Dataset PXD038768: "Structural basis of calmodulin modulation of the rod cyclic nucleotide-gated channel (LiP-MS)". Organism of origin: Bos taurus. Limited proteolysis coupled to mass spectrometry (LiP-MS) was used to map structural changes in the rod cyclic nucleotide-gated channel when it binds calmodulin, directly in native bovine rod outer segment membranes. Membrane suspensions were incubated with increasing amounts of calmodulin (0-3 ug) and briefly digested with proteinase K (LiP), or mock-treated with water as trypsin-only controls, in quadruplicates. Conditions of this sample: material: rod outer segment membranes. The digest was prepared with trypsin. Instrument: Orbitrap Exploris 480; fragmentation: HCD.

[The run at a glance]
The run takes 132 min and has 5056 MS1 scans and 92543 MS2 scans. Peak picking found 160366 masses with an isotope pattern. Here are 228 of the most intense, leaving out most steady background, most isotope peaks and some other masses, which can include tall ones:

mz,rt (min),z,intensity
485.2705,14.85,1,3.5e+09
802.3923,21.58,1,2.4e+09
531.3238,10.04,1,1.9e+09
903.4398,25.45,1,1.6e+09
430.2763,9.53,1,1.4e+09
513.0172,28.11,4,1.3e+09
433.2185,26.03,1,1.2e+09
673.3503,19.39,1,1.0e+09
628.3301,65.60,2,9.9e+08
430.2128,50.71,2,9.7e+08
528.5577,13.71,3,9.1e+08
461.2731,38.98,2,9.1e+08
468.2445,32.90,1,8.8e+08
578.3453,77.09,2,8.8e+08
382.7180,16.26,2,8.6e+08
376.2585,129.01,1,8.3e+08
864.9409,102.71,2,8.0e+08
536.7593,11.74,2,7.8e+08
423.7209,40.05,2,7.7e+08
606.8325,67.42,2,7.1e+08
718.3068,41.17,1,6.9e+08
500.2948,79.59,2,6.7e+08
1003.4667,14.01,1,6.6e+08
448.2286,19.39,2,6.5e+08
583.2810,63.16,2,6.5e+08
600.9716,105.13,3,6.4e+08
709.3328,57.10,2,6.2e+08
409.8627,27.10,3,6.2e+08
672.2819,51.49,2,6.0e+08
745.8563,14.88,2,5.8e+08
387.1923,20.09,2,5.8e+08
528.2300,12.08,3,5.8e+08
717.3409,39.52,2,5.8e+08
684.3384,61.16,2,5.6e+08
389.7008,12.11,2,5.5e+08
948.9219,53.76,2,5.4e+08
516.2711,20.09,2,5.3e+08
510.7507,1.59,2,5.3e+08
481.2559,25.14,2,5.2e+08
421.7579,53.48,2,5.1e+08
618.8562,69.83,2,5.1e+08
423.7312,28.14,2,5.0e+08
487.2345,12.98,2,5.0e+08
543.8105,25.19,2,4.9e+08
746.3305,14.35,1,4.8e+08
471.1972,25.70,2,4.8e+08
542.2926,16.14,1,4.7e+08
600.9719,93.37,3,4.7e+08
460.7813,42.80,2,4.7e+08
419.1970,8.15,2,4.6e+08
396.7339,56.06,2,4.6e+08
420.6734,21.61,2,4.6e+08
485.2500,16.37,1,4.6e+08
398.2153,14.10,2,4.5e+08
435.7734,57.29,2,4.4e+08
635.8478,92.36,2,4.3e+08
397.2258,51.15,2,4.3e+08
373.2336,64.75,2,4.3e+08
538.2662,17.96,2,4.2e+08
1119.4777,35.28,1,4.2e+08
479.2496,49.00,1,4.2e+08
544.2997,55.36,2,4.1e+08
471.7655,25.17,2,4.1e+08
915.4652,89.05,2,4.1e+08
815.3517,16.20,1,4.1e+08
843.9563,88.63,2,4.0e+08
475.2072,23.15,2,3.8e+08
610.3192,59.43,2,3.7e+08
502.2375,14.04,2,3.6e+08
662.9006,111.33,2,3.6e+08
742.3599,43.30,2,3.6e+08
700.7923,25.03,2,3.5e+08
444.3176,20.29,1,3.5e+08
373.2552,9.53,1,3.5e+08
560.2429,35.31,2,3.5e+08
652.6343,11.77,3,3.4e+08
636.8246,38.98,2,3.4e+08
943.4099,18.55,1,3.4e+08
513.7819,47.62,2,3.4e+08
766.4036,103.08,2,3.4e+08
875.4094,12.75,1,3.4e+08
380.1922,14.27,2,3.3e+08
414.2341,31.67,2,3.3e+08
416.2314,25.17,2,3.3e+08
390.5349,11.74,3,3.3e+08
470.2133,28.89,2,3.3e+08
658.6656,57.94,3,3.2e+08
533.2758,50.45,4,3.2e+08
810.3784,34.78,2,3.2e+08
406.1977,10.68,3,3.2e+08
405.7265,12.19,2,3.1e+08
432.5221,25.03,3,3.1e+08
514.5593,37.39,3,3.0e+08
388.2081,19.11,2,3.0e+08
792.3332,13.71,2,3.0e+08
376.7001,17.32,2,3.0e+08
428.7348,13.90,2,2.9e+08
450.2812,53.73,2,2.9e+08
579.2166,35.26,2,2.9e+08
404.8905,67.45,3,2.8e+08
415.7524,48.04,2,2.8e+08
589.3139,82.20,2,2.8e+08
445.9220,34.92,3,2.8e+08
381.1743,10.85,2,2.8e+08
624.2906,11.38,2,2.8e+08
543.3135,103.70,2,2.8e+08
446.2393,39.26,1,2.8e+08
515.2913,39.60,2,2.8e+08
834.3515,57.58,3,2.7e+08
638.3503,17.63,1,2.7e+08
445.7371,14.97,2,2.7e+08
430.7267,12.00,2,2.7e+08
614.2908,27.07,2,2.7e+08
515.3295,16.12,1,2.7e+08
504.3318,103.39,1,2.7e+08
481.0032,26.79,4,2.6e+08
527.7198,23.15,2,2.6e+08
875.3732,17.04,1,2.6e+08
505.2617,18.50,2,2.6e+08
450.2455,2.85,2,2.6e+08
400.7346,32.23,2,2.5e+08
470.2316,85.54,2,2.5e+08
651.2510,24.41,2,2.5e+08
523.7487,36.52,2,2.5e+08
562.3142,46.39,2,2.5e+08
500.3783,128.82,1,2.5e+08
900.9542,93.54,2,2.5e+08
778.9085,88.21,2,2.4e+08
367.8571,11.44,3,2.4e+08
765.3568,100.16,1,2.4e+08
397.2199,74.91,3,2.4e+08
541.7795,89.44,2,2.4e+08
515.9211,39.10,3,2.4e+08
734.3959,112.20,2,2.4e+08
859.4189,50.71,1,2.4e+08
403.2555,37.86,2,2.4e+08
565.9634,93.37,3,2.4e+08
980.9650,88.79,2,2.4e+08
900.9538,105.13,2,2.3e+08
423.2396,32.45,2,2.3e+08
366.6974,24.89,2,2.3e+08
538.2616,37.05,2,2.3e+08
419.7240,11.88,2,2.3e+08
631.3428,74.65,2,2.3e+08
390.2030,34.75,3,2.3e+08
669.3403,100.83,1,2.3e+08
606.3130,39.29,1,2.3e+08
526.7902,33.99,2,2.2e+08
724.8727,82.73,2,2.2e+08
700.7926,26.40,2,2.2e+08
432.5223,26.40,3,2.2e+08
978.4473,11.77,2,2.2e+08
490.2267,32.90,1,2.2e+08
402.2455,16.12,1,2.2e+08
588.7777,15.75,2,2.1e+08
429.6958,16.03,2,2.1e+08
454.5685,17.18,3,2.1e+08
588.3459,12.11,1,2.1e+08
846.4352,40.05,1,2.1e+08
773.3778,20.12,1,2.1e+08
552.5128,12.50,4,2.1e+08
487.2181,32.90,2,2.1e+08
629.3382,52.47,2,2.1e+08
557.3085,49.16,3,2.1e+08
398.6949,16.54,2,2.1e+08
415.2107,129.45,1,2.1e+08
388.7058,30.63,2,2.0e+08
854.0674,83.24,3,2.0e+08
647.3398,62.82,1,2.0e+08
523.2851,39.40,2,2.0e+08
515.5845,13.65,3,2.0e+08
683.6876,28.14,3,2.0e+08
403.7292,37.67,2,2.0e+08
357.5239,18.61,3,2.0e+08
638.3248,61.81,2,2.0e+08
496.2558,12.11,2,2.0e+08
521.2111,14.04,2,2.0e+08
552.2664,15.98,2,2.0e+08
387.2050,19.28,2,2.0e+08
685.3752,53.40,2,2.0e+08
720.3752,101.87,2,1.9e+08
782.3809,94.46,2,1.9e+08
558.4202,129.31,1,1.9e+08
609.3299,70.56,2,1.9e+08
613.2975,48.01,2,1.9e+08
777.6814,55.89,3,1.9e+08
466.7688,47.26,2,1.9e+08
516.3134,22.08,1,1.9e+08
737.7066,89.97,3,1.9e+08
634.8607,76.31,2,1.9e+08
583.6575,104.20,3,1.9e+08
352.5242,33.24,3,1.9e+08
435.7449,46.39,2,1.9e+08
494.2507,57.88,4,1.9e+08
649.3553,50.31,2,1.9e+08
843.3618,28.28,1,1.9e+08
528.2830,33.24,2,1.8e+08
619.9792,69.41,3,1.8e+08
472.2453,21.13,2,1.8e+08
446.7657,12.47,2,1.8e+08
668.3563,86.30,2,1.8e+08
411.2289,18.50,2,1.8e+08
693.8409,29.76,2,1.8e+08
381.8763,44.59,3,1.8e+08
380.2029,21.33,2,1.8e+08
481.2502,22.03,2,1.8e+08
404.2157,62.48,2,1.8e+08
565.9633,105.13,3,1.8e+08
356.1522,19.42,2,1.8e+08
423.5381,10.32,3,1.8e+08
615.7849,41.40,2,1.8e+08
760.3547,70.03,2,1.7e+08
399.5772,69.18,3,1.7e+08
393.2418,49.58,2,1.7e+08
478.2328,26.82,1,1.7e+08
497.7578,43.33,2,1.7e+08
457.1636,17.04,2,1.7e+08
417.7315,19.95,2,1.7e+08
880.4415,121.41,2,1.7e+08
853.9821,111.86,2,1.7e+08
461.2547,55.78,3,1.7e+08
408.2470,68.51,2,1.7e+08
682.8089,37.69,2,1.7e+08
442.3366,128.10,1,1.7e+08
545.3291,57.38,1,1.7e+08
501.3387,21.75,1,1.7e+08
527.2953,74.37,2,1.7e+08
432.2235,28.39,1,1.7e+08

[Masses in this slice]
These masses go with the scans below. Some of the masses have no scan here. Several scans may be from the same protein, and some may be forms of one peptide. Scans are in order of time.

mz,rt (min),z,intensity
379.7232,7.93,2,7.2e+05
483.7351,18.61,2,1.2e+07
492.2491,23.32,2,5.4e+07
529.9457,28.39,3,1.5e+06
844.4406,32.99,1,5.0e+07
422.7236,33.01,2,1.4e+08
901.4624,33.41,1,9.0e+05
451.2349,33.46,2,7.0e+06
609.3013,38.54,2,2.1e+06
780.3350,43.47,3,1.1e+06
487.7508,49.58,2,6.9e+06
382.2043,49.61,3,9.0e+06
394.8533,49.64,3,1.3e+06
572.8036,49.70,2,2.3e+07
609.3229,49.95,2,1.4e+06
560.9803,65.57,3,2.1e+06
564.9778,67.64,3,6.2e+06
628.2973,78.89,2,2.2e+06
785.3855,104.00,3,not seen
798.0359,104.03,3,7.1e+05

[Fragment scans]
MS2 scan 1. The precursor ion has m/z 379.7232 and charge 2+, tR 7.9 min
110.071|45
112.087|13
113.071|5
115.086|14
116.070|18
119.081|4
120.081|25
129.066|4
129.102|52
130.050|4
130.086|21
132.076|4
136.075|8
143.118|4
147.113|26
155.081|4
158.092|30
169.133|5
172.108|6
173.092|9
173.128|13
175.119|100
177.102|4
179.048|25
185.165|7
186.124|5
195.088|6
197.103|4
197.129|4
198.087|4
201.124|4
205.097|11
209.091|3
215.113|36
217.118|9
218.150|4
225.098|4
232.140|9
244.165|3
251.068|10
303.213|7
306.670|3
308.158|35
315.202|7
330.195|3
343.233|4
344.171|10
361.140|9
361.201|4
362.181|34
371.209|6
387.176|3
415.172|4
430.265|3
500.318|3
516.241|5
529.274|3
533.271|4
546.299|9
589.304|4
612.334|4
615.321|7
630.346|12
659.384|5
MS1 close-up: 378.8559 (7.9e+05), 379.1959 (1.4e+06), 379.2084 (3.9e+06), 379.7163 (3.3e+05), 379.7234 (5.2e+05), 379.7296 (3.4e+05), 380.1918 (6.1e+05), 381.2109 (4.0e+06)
Peptide: KAESPVK - probable, 90%
Source protein: Neurofilament medium polypeptide (NEFM, O77788)
Fragment matches: 129.102 [y1-H2O] | 147.113 [y1] | 130.086 [y1-NH3] | 630.346 [y6] | 371.209 [precursor-NH3 2+] | 612.334 [b6] | 343.233 [y3] | 430.265 [y4] | 306.670 [b6 2+]

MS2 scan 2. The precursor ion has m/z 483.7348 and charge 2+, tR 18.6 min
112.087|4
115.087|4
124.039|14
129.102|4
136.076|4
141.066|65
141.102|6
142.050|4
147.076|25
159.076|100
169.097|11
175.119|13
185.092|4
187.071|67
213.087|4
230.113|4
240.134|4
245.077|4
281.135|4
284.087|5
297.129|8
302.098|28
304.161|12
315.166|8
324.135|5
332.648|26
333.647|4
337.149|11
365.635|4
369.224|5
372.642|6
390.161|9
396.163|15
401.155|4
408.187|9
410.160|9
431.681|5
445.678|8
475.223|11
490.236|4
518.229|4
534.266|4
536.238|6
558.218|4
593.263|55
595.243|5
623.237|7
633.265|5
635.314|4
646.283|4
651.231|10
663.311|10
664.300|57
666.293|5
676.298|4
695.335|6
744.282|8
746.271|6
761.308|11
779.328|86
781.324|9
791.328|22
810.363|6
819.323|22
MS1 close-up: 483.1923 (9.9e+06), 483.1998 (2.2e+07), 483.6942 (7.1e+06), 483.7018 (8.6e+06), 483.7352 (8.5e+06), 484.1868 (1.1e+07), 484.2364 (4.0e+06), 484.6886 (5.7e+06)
Peptide: RDYVEER - favoured, 80%; else other - outside chance, 20%
Source protein: Guanine nucleotide-binding protein G(T) subunit gamma-T1 (GNGT1, P02698), if the peptide is right
Fragment matches: 175.119 [y1] | 304.161 [y2] | 475.223 [precursor-NH3 2+] | 663.311 [b5] | 810.363 [y6] | 695.335 [y5] | 635.314 [a5] | 112.087 [immonium R-NH3] | 136.076 [immonium Y] | 534.266 [b4] | 646.283 [b5-NH3]

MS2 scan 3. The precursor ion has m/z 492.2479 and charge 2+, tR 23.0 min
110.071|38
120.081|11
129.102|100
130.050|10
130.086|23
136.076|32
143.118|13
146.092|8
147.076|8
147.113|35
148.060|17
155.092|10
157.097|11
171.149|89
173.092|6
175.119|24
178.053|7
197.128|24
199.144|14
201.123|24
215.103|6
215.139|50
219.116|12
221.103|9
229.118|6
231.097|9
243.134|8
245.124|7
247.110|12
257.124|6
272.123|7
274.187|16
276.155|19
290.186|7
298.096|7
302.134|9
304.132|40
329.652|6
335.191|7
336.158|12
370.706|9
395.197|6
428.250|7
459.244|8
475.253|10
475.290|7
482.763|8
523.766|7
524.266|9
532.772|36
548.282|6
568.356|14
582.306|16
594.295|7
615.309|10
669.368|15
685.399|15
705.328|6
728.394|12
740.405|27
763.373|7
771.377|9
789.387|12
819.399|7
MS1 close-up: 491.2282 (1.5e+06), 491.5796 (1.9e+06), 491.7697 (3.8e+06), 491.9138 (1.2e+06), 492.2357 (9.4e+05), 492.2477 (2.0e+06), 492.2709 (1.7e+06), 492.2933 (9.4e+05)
Peptide: unknown

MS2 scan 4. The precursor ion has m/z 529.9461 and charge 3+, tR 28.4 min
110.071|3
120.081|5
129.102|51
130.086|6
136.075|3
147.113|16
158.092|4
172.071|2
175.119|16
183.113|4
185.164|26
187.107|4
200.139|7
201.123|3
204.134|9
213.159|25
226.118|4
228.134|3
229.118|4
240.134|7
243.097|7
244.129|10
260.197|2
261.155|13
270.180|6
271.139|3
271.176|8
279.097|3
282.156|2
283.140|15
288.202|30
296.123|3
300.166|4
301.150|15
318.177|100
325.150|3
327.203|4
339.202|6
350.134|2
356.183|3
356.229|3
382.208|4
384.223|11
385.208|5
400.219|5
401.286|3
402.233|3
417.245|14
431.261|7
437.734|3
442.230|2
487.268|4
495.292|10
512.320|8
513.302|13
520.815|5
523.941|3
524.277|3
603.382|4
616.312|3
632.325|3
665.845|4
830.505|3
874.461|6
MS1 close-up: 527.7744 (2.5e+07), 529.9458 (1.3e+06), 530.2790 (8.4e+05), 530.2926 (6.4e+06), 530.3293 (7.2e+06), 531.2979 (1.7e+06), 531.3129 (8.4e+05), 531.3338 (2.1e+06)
Peptide: EKVEEVGGKEEGGLK - probable, 90%
Source protein: Neurofilament medium polypeptide (NEFM, O77788)
Fragment matches: 129.102 [y1-H2O] | 147.113 [y1] | 240.134 [b2-H2O] | 874.461 [y9] | 130.086 [y1-NH3] | 339.202 [b3-H2O] | 400.219 [y8-H2O 2+] | 487.268 [y10 2+] | 665.845 [y13 2+] | 356.229 [y4-H2O] | 616.312 [y12 2+] | 524.277 [precursor-H2O 3+ 13C] | 632.325 [y6] | 437.734 [y9 2+] | 523.941 [precursor-H2O 3+] | 260.197 [y2]

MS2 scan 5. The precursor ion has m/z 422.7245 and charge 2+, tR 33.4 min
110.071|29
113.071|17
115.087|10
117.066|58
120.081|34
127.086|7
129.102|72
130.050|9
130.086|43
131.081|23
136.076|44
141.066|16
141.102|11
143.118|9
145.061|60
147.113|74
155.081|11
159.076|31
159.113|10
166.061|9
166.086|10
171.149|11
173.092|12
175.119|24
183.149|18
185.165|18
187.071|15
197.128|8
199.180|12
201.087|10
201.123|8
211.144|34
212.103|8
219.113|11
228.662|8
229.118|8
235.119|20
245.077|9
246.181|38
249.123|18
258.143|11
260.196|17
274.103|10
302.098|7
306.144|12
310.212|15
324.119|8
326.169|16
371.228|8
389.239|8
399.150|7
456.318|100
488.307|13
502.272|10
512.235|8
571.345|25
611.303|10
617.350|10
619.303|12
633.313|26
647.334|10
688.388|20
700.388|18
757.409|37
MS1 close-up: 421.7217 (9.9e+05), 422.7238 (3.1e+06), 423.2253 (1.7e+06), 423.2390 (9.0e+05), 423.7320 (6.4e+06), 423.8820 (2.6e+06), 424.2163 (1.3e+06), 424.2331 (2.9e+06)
Peptide: SGEDPLVK - secure, 99%
Source protein: Guanine nucleotide-binding protein G(T) subunit gamma-T1 (GNGT1, P02698)
Fragment matches: 456.318 [y4] | 147.113 [y1] | 129.102 [y1-H2O] | 145.061 [b2] | 117.066 [a2] | 130.086 [y1-NH3] | 246.181 [y2] | 757.409 [y7] | 571.345 [y5] | 700.388 [y6] | 326.169 [DPL internal] | 310.212 [PLV internal] | 274.103 [b3] | 228.662 [y4 2+] | 399.150 [GEDP internal] | 302.098 [GED internal]

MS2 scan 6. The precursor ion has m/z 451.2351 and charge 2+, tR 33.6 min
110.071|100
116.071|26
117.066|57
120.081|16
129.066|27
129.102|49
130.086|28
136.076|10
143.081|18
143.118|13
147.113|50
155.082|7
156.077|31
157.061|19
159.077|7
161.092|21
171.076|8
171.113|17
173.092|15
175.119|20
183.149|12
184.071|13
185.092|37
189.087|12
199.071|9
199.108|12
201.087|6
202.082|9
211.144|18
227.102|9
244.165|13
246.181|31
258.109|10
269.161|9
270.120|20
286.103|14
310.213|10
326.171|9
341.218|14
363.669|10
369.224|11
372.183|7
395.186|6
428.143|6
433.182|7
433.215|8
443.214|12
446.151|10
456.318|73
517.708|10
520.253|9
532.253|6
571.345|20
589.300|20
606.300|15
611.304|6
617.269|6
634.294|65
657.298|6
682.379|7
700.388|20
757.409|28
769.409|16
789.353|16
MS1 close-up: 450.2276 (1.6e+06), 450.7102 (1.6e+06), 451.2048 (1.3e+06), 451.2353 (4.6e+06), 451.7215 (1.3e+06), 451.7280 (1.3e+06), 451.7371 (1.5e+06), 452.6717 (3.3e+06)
Compared with scan 5, the neutral mass is about 57.02 Da heavier. The peaks in common include scan 5's y1, y2, y4, y5, y6 and y7. Shifted by that mass: scan 5's b2 to 202.082.
Peptide: [+57.0215]-SGEDPLVK - probable, 85%; else other - outside chance, 15%
Source protein: Guanine nucleotide-binding protein G(T) subunit gamma-T1 (GNGT1, P02698)
Fragment matches: 456.318 [y4] | 117.066 [a1] | 147.113 [y1] | 129.102 [y1-H2O] | 246.181 [y2] | 130.086 [y1-NH3] | 757.409 [y7] | 700.388 [y6] | 571.345 [y5] | 184.071 [b2-H2O] | 446.151 [b4] | 310.213 [PLV internal] | 326.171 [DPL internal] | 202.082 [b2] | 682.379 [y6-H2O] | 428.143 [b4-H2O]

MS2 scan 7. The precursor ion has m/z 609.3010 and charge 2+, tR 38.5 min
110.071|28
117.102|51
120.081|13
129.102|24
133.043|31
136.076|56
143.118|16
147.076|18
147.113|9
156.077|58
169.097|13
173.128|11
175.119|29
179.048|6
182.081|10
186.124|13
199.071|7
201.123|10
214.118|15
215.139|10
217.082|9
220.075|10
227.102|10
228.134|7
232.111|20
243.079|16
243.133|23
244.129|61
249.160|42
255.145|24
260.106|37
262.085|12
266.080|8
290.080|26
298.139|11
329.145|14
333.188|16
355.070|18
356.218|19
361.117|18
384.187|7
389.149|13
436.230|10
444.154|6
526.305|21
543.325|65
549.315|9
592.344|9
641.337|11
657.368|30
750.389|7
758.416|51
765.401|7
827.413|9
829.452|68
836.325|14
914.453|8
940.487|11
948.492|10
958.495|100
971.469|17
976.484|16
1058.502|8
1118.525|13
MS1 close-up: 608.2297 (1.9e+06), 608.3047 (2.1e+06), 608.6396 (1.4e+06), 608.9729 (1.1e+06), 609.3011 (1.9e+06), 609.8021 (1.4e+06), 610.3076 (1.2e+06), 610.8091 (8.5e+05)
Peptide: VC[+57.0215]EATNPIGTR - secure, 99%
Source protein: Nectin-1 (NECTIN1, A0AAA9SIV1)
Fragment matches: 958.495 [y9] | 829.452 [y8] | 543.325 [y5] | 758.416 [y7] | 260.106 [b2] | 133.043 [immonium C(cam)] | 657.368 [y6] | 175.119 [y1] | 232.111 [a2] | 361.117 [C[+57.0215]EA internal] | 333.188 [y3] | 389.149 [b3] | 1118.525 [y10] | 940.487 [y9-H2O] | 384.187 [ATNP internal]

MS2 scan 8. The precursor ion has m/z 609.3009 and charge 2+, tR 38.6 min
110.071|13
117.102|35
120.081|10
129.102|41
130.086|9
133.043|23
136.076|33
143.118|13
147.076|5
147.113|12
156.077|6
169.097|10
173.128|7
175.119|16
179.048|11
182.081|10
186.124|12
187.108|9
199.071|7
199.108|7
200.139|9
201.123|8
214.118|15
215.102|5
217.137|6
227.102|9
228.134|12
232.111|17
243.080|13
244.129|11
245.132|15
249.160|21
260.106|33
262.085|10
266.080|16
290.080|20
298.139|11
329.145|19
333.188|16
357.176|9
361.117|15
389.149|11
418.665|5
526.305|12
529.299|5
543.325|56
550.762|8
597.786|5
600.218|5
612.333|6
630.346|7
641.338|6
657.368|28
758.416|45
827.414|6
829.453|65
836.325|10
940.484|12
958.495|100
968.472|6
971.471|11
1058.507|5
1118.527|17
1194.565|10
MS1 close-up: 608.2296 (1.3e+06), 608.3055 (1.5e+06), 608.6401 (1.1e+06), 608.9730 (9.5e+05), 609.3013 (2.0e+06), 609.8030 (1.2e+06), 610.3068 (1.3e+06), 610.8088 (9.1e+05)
Same precursor as scan 7 and at about the same time. The peaks in common include that scan's y1, y3, y5, y6, y7, y8, y9 and y10.
Peptide: VC[+57.0215]EATNPIGTR - secure, 99%
Source protein: Nectin-1 (NECTIN1, A0AAA9SIV1)
Fragment matches: 958.495 [y9] | 829.453 [y8] | 543.325 [y5] | 758.416 [y7] | 260.106 [b2] | 657.368 [y6] | 133.043 [immonium C(cam)] | 290.080 [C[+57.0215]E internal] | 1118.527 [y10] | 232.111 [a2] | 175.119 [y1] | 333.188 [y3] | 361.117 [C[+57.0215]EA internal] | 940.484 [y9-H2O] | 389.149 [b3] | 262.085 [C[+57.0215]E-CO internal] | 550.762 [y10-H2O 2+]

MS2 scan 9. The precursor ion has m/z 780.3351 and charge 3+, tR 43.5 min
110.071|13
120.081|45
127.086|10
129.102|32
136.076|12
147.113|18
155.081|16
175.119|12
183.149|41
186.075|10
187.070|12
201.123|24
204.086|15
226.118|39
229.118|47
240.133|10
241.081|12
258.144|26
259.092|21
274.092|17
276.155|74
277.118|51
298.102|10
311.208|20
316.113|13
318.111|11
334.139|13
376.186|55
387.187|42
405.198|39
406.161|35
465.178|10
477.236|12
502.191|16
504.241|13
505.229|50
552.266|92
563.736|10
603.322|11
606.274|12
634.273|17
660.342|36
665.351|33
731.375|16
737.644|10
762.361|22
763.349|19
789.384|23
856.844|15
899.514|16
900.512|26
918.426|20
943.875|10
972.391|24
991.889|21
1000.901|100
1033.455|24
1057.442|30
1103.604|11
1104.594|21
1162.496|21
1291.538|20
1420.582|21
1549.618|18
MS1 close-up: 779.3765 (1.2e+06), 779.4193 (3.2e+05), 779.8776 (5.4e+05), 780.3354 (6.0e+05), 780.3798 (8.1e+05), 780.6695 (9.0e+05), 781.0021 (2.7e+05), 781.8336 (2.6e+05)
Peptide: AGPLGGSSYEEEEDEEGGGGERK - secure, 98%
Source protein: Nectin-1 (NECTIN1, A0AAA9SIV1)
Fragment matches: 1000.901 [y19 2+] | 226.118 [b3] | 660.342 [y7] | 129.102 [y1-H2O] | 1057.442 [y20 2+] | 972.391 [y18 2+] | 1033.455 [y10] | 789.384 [y8] | 991.889 [y19-H2O 2+] | 1420.582 [y13] | 1162.496 [y11] | 918.426 [y9] | 1291.538 [y12] | 147.113 [y1] | 1549.618 [y14] | 856.844 [y15 2+] | 316.113 [EEG internal] | 136.076 [immonium Y] | 603.322 [y6] | 943.875 [y17 2+] | 298.102 [EEG-H2O internal] | 737.644 [y21 3+]

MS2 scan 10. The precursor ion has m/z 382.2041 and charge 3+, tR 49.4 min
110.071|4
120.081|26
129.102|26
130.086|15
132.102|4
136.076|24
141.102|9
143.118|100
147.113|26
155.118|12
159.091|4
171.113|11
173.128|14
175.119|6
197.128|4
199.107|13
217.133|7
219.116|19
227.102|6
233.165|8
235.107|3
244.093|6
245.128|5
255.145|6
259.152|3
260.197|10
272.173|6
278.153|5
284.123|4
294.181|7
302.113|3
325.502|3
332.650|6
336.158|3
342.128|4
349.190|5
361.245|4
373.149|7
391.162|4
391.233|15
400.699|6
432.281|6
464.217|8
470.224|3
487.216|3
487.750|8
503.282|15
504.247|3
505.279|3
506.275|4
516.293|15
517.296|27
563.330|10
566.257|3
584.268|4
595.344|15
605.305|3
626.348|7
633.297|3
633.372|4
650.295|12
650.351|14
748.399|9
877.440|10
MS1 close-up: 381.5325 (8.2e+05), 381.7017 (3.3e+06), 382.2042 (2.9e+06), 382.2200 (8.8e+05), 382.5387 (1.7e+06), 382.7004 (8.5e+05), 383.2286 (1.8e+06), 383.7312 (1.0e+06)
Peptide: GIPEDKNPFK - secure, 99%
Source protein: Guanine nucleotide-binding protein G(T) subunit gamma-T1 (GNGT1, P02698) (or a close relative)
Fragment matches: 143.118 [a2] | 147.113 [y1] | 129.102 [y1-H2O] | 120.081 [immonium F] | 391.233 [y3] | 130.086 [y1-NH3] | 171.113 [b2] | 877.440 [y7] | 748.399 [y6] | 487.750 [y8 2+] | 294.181 [y2] | 584.268 [PEDKN internal] | 342.128 [PED internal] | 633.372 [y5] | 505.279 [y4] | 470.224 [PEDK internal] | 325.502 [y8 3+] | 487.216 [EDKN internal]

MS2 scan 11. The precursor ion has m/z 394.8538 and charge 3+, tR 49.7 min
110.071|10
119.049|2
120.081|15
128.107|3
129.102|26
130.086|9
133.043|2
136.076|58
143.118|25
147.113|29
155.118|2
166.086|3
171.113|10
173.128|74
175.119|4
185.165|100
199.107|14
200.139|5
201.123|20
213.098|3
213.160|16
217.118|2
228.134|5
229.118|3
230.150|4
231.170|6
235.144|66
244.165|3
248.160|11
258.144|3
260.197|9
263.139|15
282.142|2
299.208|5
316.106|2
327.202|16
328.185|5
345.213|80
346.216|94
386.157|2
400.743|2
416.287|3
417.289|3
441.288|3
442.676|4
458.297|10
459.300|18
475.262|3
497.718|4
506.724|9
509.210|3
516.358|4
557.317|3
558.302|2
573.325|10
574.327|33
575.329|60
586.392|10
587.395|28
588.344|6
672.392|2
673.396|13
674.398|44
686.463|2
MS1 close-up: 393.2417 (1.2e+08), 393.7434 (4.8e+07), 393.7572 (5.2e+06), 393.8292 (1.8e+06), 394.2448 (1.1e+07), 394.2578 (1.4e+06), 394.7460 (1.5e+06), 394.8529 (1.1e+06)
Peptide: unidentified

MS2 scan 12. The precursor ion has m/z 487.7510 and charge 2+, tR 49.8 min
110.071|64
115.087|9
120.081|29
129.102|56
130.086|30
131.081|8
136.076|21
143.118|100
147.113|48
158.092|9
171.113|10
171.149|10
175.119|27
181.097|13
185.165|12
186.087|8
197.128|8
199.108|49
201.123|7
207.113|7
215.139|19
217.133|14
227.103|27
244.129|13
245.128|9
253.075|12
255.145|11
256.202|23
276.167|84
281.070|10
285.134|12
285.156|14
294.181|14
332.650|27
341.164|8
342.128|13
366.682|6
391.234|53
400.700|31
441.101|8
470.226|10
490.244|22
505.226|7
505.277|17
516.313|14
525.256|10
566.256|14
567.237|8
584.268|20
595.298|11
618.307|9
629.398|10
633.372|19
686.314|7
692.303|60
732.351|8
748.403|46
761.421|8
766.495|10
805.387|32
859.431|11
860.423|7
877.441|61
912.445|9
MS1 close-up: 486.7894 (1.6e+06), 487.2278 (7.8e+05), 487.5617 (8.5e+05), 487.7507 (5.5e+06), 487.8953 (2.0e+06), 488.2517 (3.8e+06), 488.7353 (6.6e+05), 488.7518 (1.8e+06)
Relative to scan 10, this peptide measures about 170.10 Da lighter. The two peak together, so the shorter may have broken off the longer in the ion source. The peaks in common include that scan's y1, y2, y3, y4, y5, y6 and y7.
Peptide: PEDKNPFK - secure, 99%
Source protein: Guanine nucleotide-binding protein G(T) subunit gamma-T1 (GNGT1, P02698) (or a close relative)
Fragment matches: 877.441 [y7] | 129.102 [y1-H2O] | 391.234 [y3] | 199.108 [a2] | 147.113 [y1] | 748.403 [y6] | 130.086 [y1-NH3] | 120.081 [immonium F] | 332.650 [b6-NH3 2+] | 227.103 [b2] | 584.268 [b5] | 633.372 [y5] | 505.277 [y4] | 566.256 [b5-H2O] | 294.181 [y2] | 342.128 [b3] | 859.431 [y7-H2O] | 470.226 [b4] | 341.164 [b6 2+] | 567.237 [b5-NH3] | 860.423 [y7-NH3]

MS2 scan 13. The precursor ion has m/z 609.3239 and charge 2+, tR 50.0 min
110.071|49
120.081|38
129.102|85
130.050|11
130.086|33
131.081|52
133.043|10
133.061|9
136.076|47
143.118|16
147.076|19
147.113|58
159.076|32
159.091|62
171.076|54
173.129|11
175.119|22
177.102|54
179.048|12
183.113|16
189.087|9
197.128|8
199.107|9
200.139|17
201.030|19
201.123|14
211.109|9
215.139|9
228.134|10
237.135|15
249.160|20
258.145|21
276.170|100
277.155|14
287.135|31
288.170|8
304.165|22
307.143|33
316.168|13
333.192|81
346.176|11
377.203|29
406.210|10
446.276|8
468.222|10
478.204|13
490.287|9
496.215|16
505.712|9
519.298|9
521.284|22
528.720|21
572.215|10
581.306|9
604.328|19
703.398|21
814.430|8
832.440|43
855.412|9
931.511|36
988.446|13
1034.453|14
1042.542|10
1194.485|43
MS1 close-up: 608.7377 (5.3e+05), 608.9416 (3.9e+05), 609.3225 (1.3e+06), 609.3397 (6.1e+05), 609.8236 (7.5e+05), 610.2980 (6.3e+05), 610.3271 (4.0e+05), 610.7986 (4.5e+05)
Peptide: SAQVEVNITEK - secure, 99%
Source protein: a variant or close relative of Nectin-1 (NECTIN1, A0AAA9SIV1)
Fragment matches: 129.102 [y1-H2O] | 147.113 [y1] | 131.081 [a2] | 832.440 [y7] | 931.511 [y8] | 130.086 [y1-NH3] | 159.076 [b2] | 287.135 [b3] | 377.203 [y3] | 521.284 [y9-H2O 2+] | 258.145 [y2-H2O] | 703.398 [y6] | 604.328 [y5] | 1042.542 [y9-NH3] | 490.287 [y4] | 814.430 [y7-H2O]

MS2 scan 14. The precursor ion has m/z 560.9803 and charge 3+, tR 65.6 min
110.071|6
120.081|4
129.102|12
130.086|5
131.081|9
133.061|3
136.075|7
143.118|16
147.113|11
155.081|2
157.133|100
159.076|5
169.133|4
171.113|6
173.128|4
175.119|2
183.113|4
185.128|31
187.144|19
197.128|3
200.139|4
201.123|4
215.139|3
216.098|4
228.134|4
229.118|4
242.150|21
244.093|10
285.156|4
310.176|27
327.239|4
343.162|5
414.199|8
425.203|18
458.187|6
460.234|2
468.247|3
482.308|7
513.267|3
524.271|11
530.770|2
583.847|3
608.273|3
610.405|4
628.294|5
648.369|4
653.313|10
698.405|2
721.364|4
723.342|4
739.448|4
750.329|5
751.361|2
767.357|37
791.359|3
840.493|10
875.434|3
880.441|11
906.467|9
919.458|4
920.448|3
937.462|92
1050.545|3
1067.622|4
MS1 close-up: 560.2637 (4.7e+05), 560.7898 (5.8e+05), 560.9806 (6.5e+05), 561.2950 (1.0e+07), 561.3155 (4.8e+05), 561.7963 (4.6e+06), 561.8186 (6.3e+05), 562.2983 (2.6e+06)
Relative to scan 13, this peptide measures about 463.29 Da heavier. Recurring here: that scan's b2. Moved by the same mass: that scan's y1 to 610.405 (y5 here), y3 to 840.493 (y7 here), y5 to 1067.622 (y9 here).
Peptide: SAQVEVNITEKPLPR - probable, 90%
Source protein: a variant or close relative of Nectin-1 (NECTIN1, A0AAA9SIV1)
Fragment matches: 840.493 [y7] | 131.081 [a2] | 482.308 [y4] | 159.076 [b2] | 1067.622 [y9] | 610.405 [y5] | 739.448 [y6] | 648.369 [y11 2+] | 583.847 [y10 2+] | 175.119 [y1]
Probably co-isolated: ALGLNEVDYK (2+), giving 147.113 [y1] | 185.128 [b2] | 242.150 [b3] | 310.176 [y2] | 425.203 [y3] | 524.271 [y4] | 653.313 [y5] | 767.357 [y6] | 880.441 [y7] | 937.462 [y8] | 1050.545 [y9]

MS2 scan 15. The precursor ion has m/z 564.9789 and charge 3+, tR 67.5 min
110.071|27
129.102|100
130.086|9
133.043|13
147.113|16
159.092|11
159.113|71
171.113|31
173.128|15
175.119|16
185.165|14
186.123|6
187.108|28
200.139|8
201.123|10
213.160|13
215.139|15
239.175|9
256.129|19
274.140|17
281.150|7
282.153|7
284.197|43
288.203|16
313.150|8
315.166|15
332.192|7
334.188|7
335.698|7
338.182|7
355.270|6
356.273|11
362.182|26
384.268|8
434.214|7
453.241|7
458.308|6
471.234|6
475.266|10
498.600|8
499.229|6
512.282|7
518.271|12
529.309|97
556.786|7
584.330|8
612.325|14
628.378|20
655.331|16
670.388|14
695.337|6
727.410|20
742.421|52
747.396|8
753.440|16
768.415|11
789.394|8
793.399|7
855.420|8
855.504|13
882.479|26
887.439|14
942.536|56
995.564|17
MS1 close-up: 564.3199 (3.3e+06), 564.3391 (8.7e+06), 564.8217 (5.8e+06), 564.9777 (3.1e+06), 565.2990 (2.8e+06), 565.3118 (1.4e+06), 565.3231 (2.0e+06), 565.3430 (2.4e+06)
Peptide: AKPTNWIEGTHAVLR - probable, 90%
Source protein: Nectin-1 (NECTIN1, A0AAA9SIV1)
Fragment matches: 110.071 [immonium H] | 882.479 [y8] | 995.564 [y9] | 175.119 [y1] | 288.203 [y2] | 753.440 [y7] | 159.092 [immonium W] | 498.600 [y13 3+] | 747.396 [y13 2+] | 200.139 [b2] | 512.282 [b5] | 458.308 [y4]

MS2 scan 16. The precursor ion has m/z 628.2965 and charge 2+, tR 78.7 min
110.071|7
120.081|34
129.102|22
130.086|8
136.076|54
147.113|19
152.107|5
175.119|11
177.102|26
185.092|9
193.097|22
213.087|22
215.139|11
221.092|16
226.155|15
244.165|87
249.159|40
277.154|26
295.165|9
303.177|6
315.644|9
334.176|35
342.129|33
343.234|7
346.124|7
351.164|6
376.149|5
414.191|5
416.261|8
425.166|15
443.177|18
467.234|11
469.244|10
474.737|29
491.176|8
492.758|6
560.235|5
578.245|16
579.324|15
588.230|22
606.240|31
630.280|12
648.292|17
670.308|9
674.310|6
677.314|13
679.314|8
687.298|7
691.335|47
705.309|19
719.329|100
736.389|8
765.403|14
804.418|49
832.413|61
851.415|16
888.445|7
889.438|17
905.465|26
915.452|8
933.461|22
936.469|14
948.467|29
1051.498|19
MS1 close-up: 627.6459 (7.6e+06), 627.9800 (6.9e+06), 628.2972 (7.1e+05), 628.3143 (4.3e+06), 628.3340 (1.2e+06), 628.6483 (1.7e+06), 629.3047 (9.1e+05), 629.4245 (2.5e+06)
Peptide: GFDGNWYLQR - probable, 95%
Source protein: Nectin-1 (NECTIN1, A0AAA9SIV1)
Fragment matches: 136.076 [immonium Y] | 120.081 [immonium F] | 177.102 [a2] | 1051.498 [y8] | 579.324 [y4] | 936.469 [y7] | 765.403 [y5] | 175.119 [y1] | 416.261 [y3] | 303.177 [y2]

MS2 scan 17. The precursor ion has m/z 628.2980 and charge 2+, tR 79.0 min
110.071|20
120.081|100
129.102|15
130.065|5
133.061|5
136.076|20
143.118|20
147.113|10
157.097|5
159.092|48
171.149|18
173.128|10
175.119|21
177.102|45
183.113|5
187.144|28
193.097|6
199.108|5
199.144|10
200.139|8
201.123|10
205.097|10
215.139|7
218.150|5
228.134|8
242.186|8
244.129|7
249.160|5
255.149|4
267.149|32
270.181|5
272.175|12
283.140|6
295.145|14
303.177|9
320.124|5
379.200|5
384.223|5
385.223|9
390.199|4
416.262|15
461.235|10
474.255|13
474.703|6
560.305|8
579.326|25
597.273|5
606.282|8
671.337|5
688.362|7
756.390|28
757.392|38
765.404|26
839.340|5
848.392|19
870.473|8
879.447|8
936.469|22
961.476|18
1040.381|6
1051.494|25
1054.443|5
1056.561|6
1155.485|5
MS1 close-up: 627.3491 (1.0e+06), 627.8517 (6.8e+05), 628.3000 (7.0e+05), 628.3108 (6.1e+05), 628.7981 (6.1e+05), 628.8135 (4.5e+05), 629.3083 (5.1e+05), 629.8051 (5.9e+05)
The same precursor as scan 16 and at about the same time. The peaks in common include scan 16's y1, y2, y3, y4, y5, y7 and y8.
Peptide: GFDGNWYLQR - secure, 99%
Source protein: Nectin-1 (NECTIN1, A0AAA9SIV1)
Fragment matches: 120.081 [immonium F] | 159.092 [immonium W] | 177.102 [a2] | 765.404 [y5] | 579.326 [y4] | 1051.494 [y8] | 936.469 [y7] | 175.119 [y1] | 136.076 [immonium Y] | 416.262 [y3] | 205.097 [b2] | 303.177 [y2] | 879.447 [y6] | 320.124 [b3]

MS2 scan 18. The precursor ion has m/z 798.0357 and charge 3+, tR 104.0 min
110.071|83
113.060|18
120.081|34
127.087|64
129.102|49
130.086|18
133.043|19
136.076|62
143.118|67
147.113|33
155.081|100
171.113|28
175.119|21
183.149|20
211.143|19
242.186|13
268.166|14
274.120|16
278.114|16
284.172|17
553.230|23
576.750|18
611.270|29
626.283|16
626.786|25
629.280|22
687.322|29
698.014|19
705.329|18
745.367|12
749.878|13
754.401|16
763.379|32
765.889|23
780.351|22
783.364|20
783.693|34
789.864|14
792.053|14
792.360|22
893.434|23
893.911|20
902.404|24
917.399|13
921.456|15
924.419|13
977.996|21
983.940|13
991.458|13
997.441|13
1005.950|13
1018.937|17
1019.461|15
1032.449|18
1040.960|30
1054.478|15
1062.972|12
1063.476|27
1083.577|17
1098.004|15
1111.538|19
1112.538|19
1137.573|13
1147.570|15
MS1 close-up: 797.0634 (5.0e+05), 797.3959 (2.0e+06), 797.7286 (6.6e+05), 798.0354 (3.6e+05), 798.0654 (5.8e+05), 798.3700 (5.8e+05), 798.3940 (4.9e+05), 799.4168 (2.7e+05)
Peptide: unassigned

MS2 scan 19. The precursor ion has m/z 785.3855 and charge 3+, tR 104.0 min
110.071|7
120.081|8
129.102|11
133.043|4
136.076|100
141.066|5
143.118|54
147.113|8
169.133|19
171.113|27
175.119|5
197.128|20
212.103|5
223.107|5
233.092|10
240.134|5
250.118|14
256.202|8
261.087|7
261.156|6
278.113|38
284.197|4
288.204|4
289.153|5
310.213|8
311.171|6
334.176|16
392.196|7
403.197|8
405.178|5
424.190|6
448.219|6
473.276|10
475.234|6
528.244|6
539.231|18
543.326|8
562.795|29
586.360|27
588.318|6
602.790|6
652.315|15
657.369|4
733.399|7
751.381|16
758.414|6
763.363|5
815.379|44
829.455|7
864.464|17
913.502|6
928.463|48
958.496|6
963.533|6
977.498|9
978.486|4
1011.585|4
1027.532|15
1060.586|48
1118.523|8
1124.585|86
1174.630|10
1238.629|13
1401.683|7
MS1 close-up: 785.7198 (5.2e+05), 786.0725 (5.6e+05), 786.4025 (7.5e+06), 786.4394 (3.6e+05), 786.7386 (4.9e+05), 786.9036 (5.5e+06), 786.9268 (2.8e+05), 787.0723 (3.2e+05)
Against scan 7, this peptide measures about 1136.55 Da heavier. Recurring here: scan 7's y1, y5, y6, y7, y8, y9 and y10.
Peptide: GPINYSLAGTYVC[+57.0215]EATNPIGTR - probable, 90%
Source protein: Nectin-1 (NECTIN1, A0AAA9SIV1)
Fragment matches: 136.076 [immonium Y] | 543.326 [y5] | 1118.523 [y10] | 829.455 [y8] | 528.244 [b5-NH3] | 758.414 [y7] | 958.496 [y9] | 175.119 [y1] | 133.043 [immonium C(cam)] | 657.369 [y6]

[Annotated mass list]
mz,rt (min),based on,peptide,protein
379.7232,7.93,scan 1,KAESPVK,NEFM
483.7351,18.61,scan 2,RDYVEER (uncertain),"GNGT1, if the peptide is right"
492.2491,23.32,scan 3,unassigned,-
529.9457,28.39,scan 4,EKVEEVGGKEEGGLK,NEFM
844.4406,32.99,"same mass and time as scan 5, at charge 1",SGEDPLVK,GNGT1
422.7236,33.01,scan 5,SGEDPLVK,GNGT1
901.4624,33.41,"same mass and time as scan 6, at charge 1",[+57.0215]-SGEDPLVK,GNGT1
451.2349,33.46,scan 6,[+57.0215]-SGEDPLVK,GNGT1
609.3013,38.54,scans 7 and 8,VC[+57.0215]EATNPIGTR,NECTIN1
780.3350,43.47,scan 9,AGPLGGSSYEEEEDEEGGGGERK,NECTIN1
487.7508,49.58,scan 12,PEDKNPFK,GNGT1 (or a close relative)
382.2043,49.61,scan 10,GIPEDKNPFK,GNGT1 (or a close relative)
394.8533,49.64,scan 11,unassigned,-
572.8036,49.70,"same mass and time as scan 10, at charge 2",GIPEDKNPFK,GNGT1 (or a close relative)
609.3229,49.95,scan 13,SAQVEVNITEK,a variant or close relative of NECTIN1
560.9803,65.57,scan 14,SAQVEVNITEKPLPR,a variant or close relative of NECTIN1
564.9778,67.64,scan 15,AKPTNWIEGTHAVLR,NECTIN1
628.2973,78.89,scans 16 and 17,GFDGNWYLQR,NECTIN1
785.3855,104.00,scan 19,GPINYSLAGTYVC[+57.0215]EATNPIGTR,NECTIN1
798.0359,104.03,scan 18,unassigned,-

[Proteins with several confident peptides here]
- Scans 1 and 4: 2 peptides of Neurofilament medium polypeptide (NEFM, O77788). These scans cover residues 748-754 and 790-804 of its 926 residues.
- Scans 5, 6, 10 and 12: 3 peptides of Guanine nucleotide-binding protein G(T) subunit gamma-T1 (GNGT1, P02698). These scans cover residues 48-65 of its 74 residues. 2 of the peptides could also come from a close relative. Scan 2 may belong here too.
- Scans 7, 8, 9, 13, 14, 15, 16, 17 and 19: 7 peptides of Nectin-1 (NECTIN1, A0AAA9SIV1) or of its close relatives.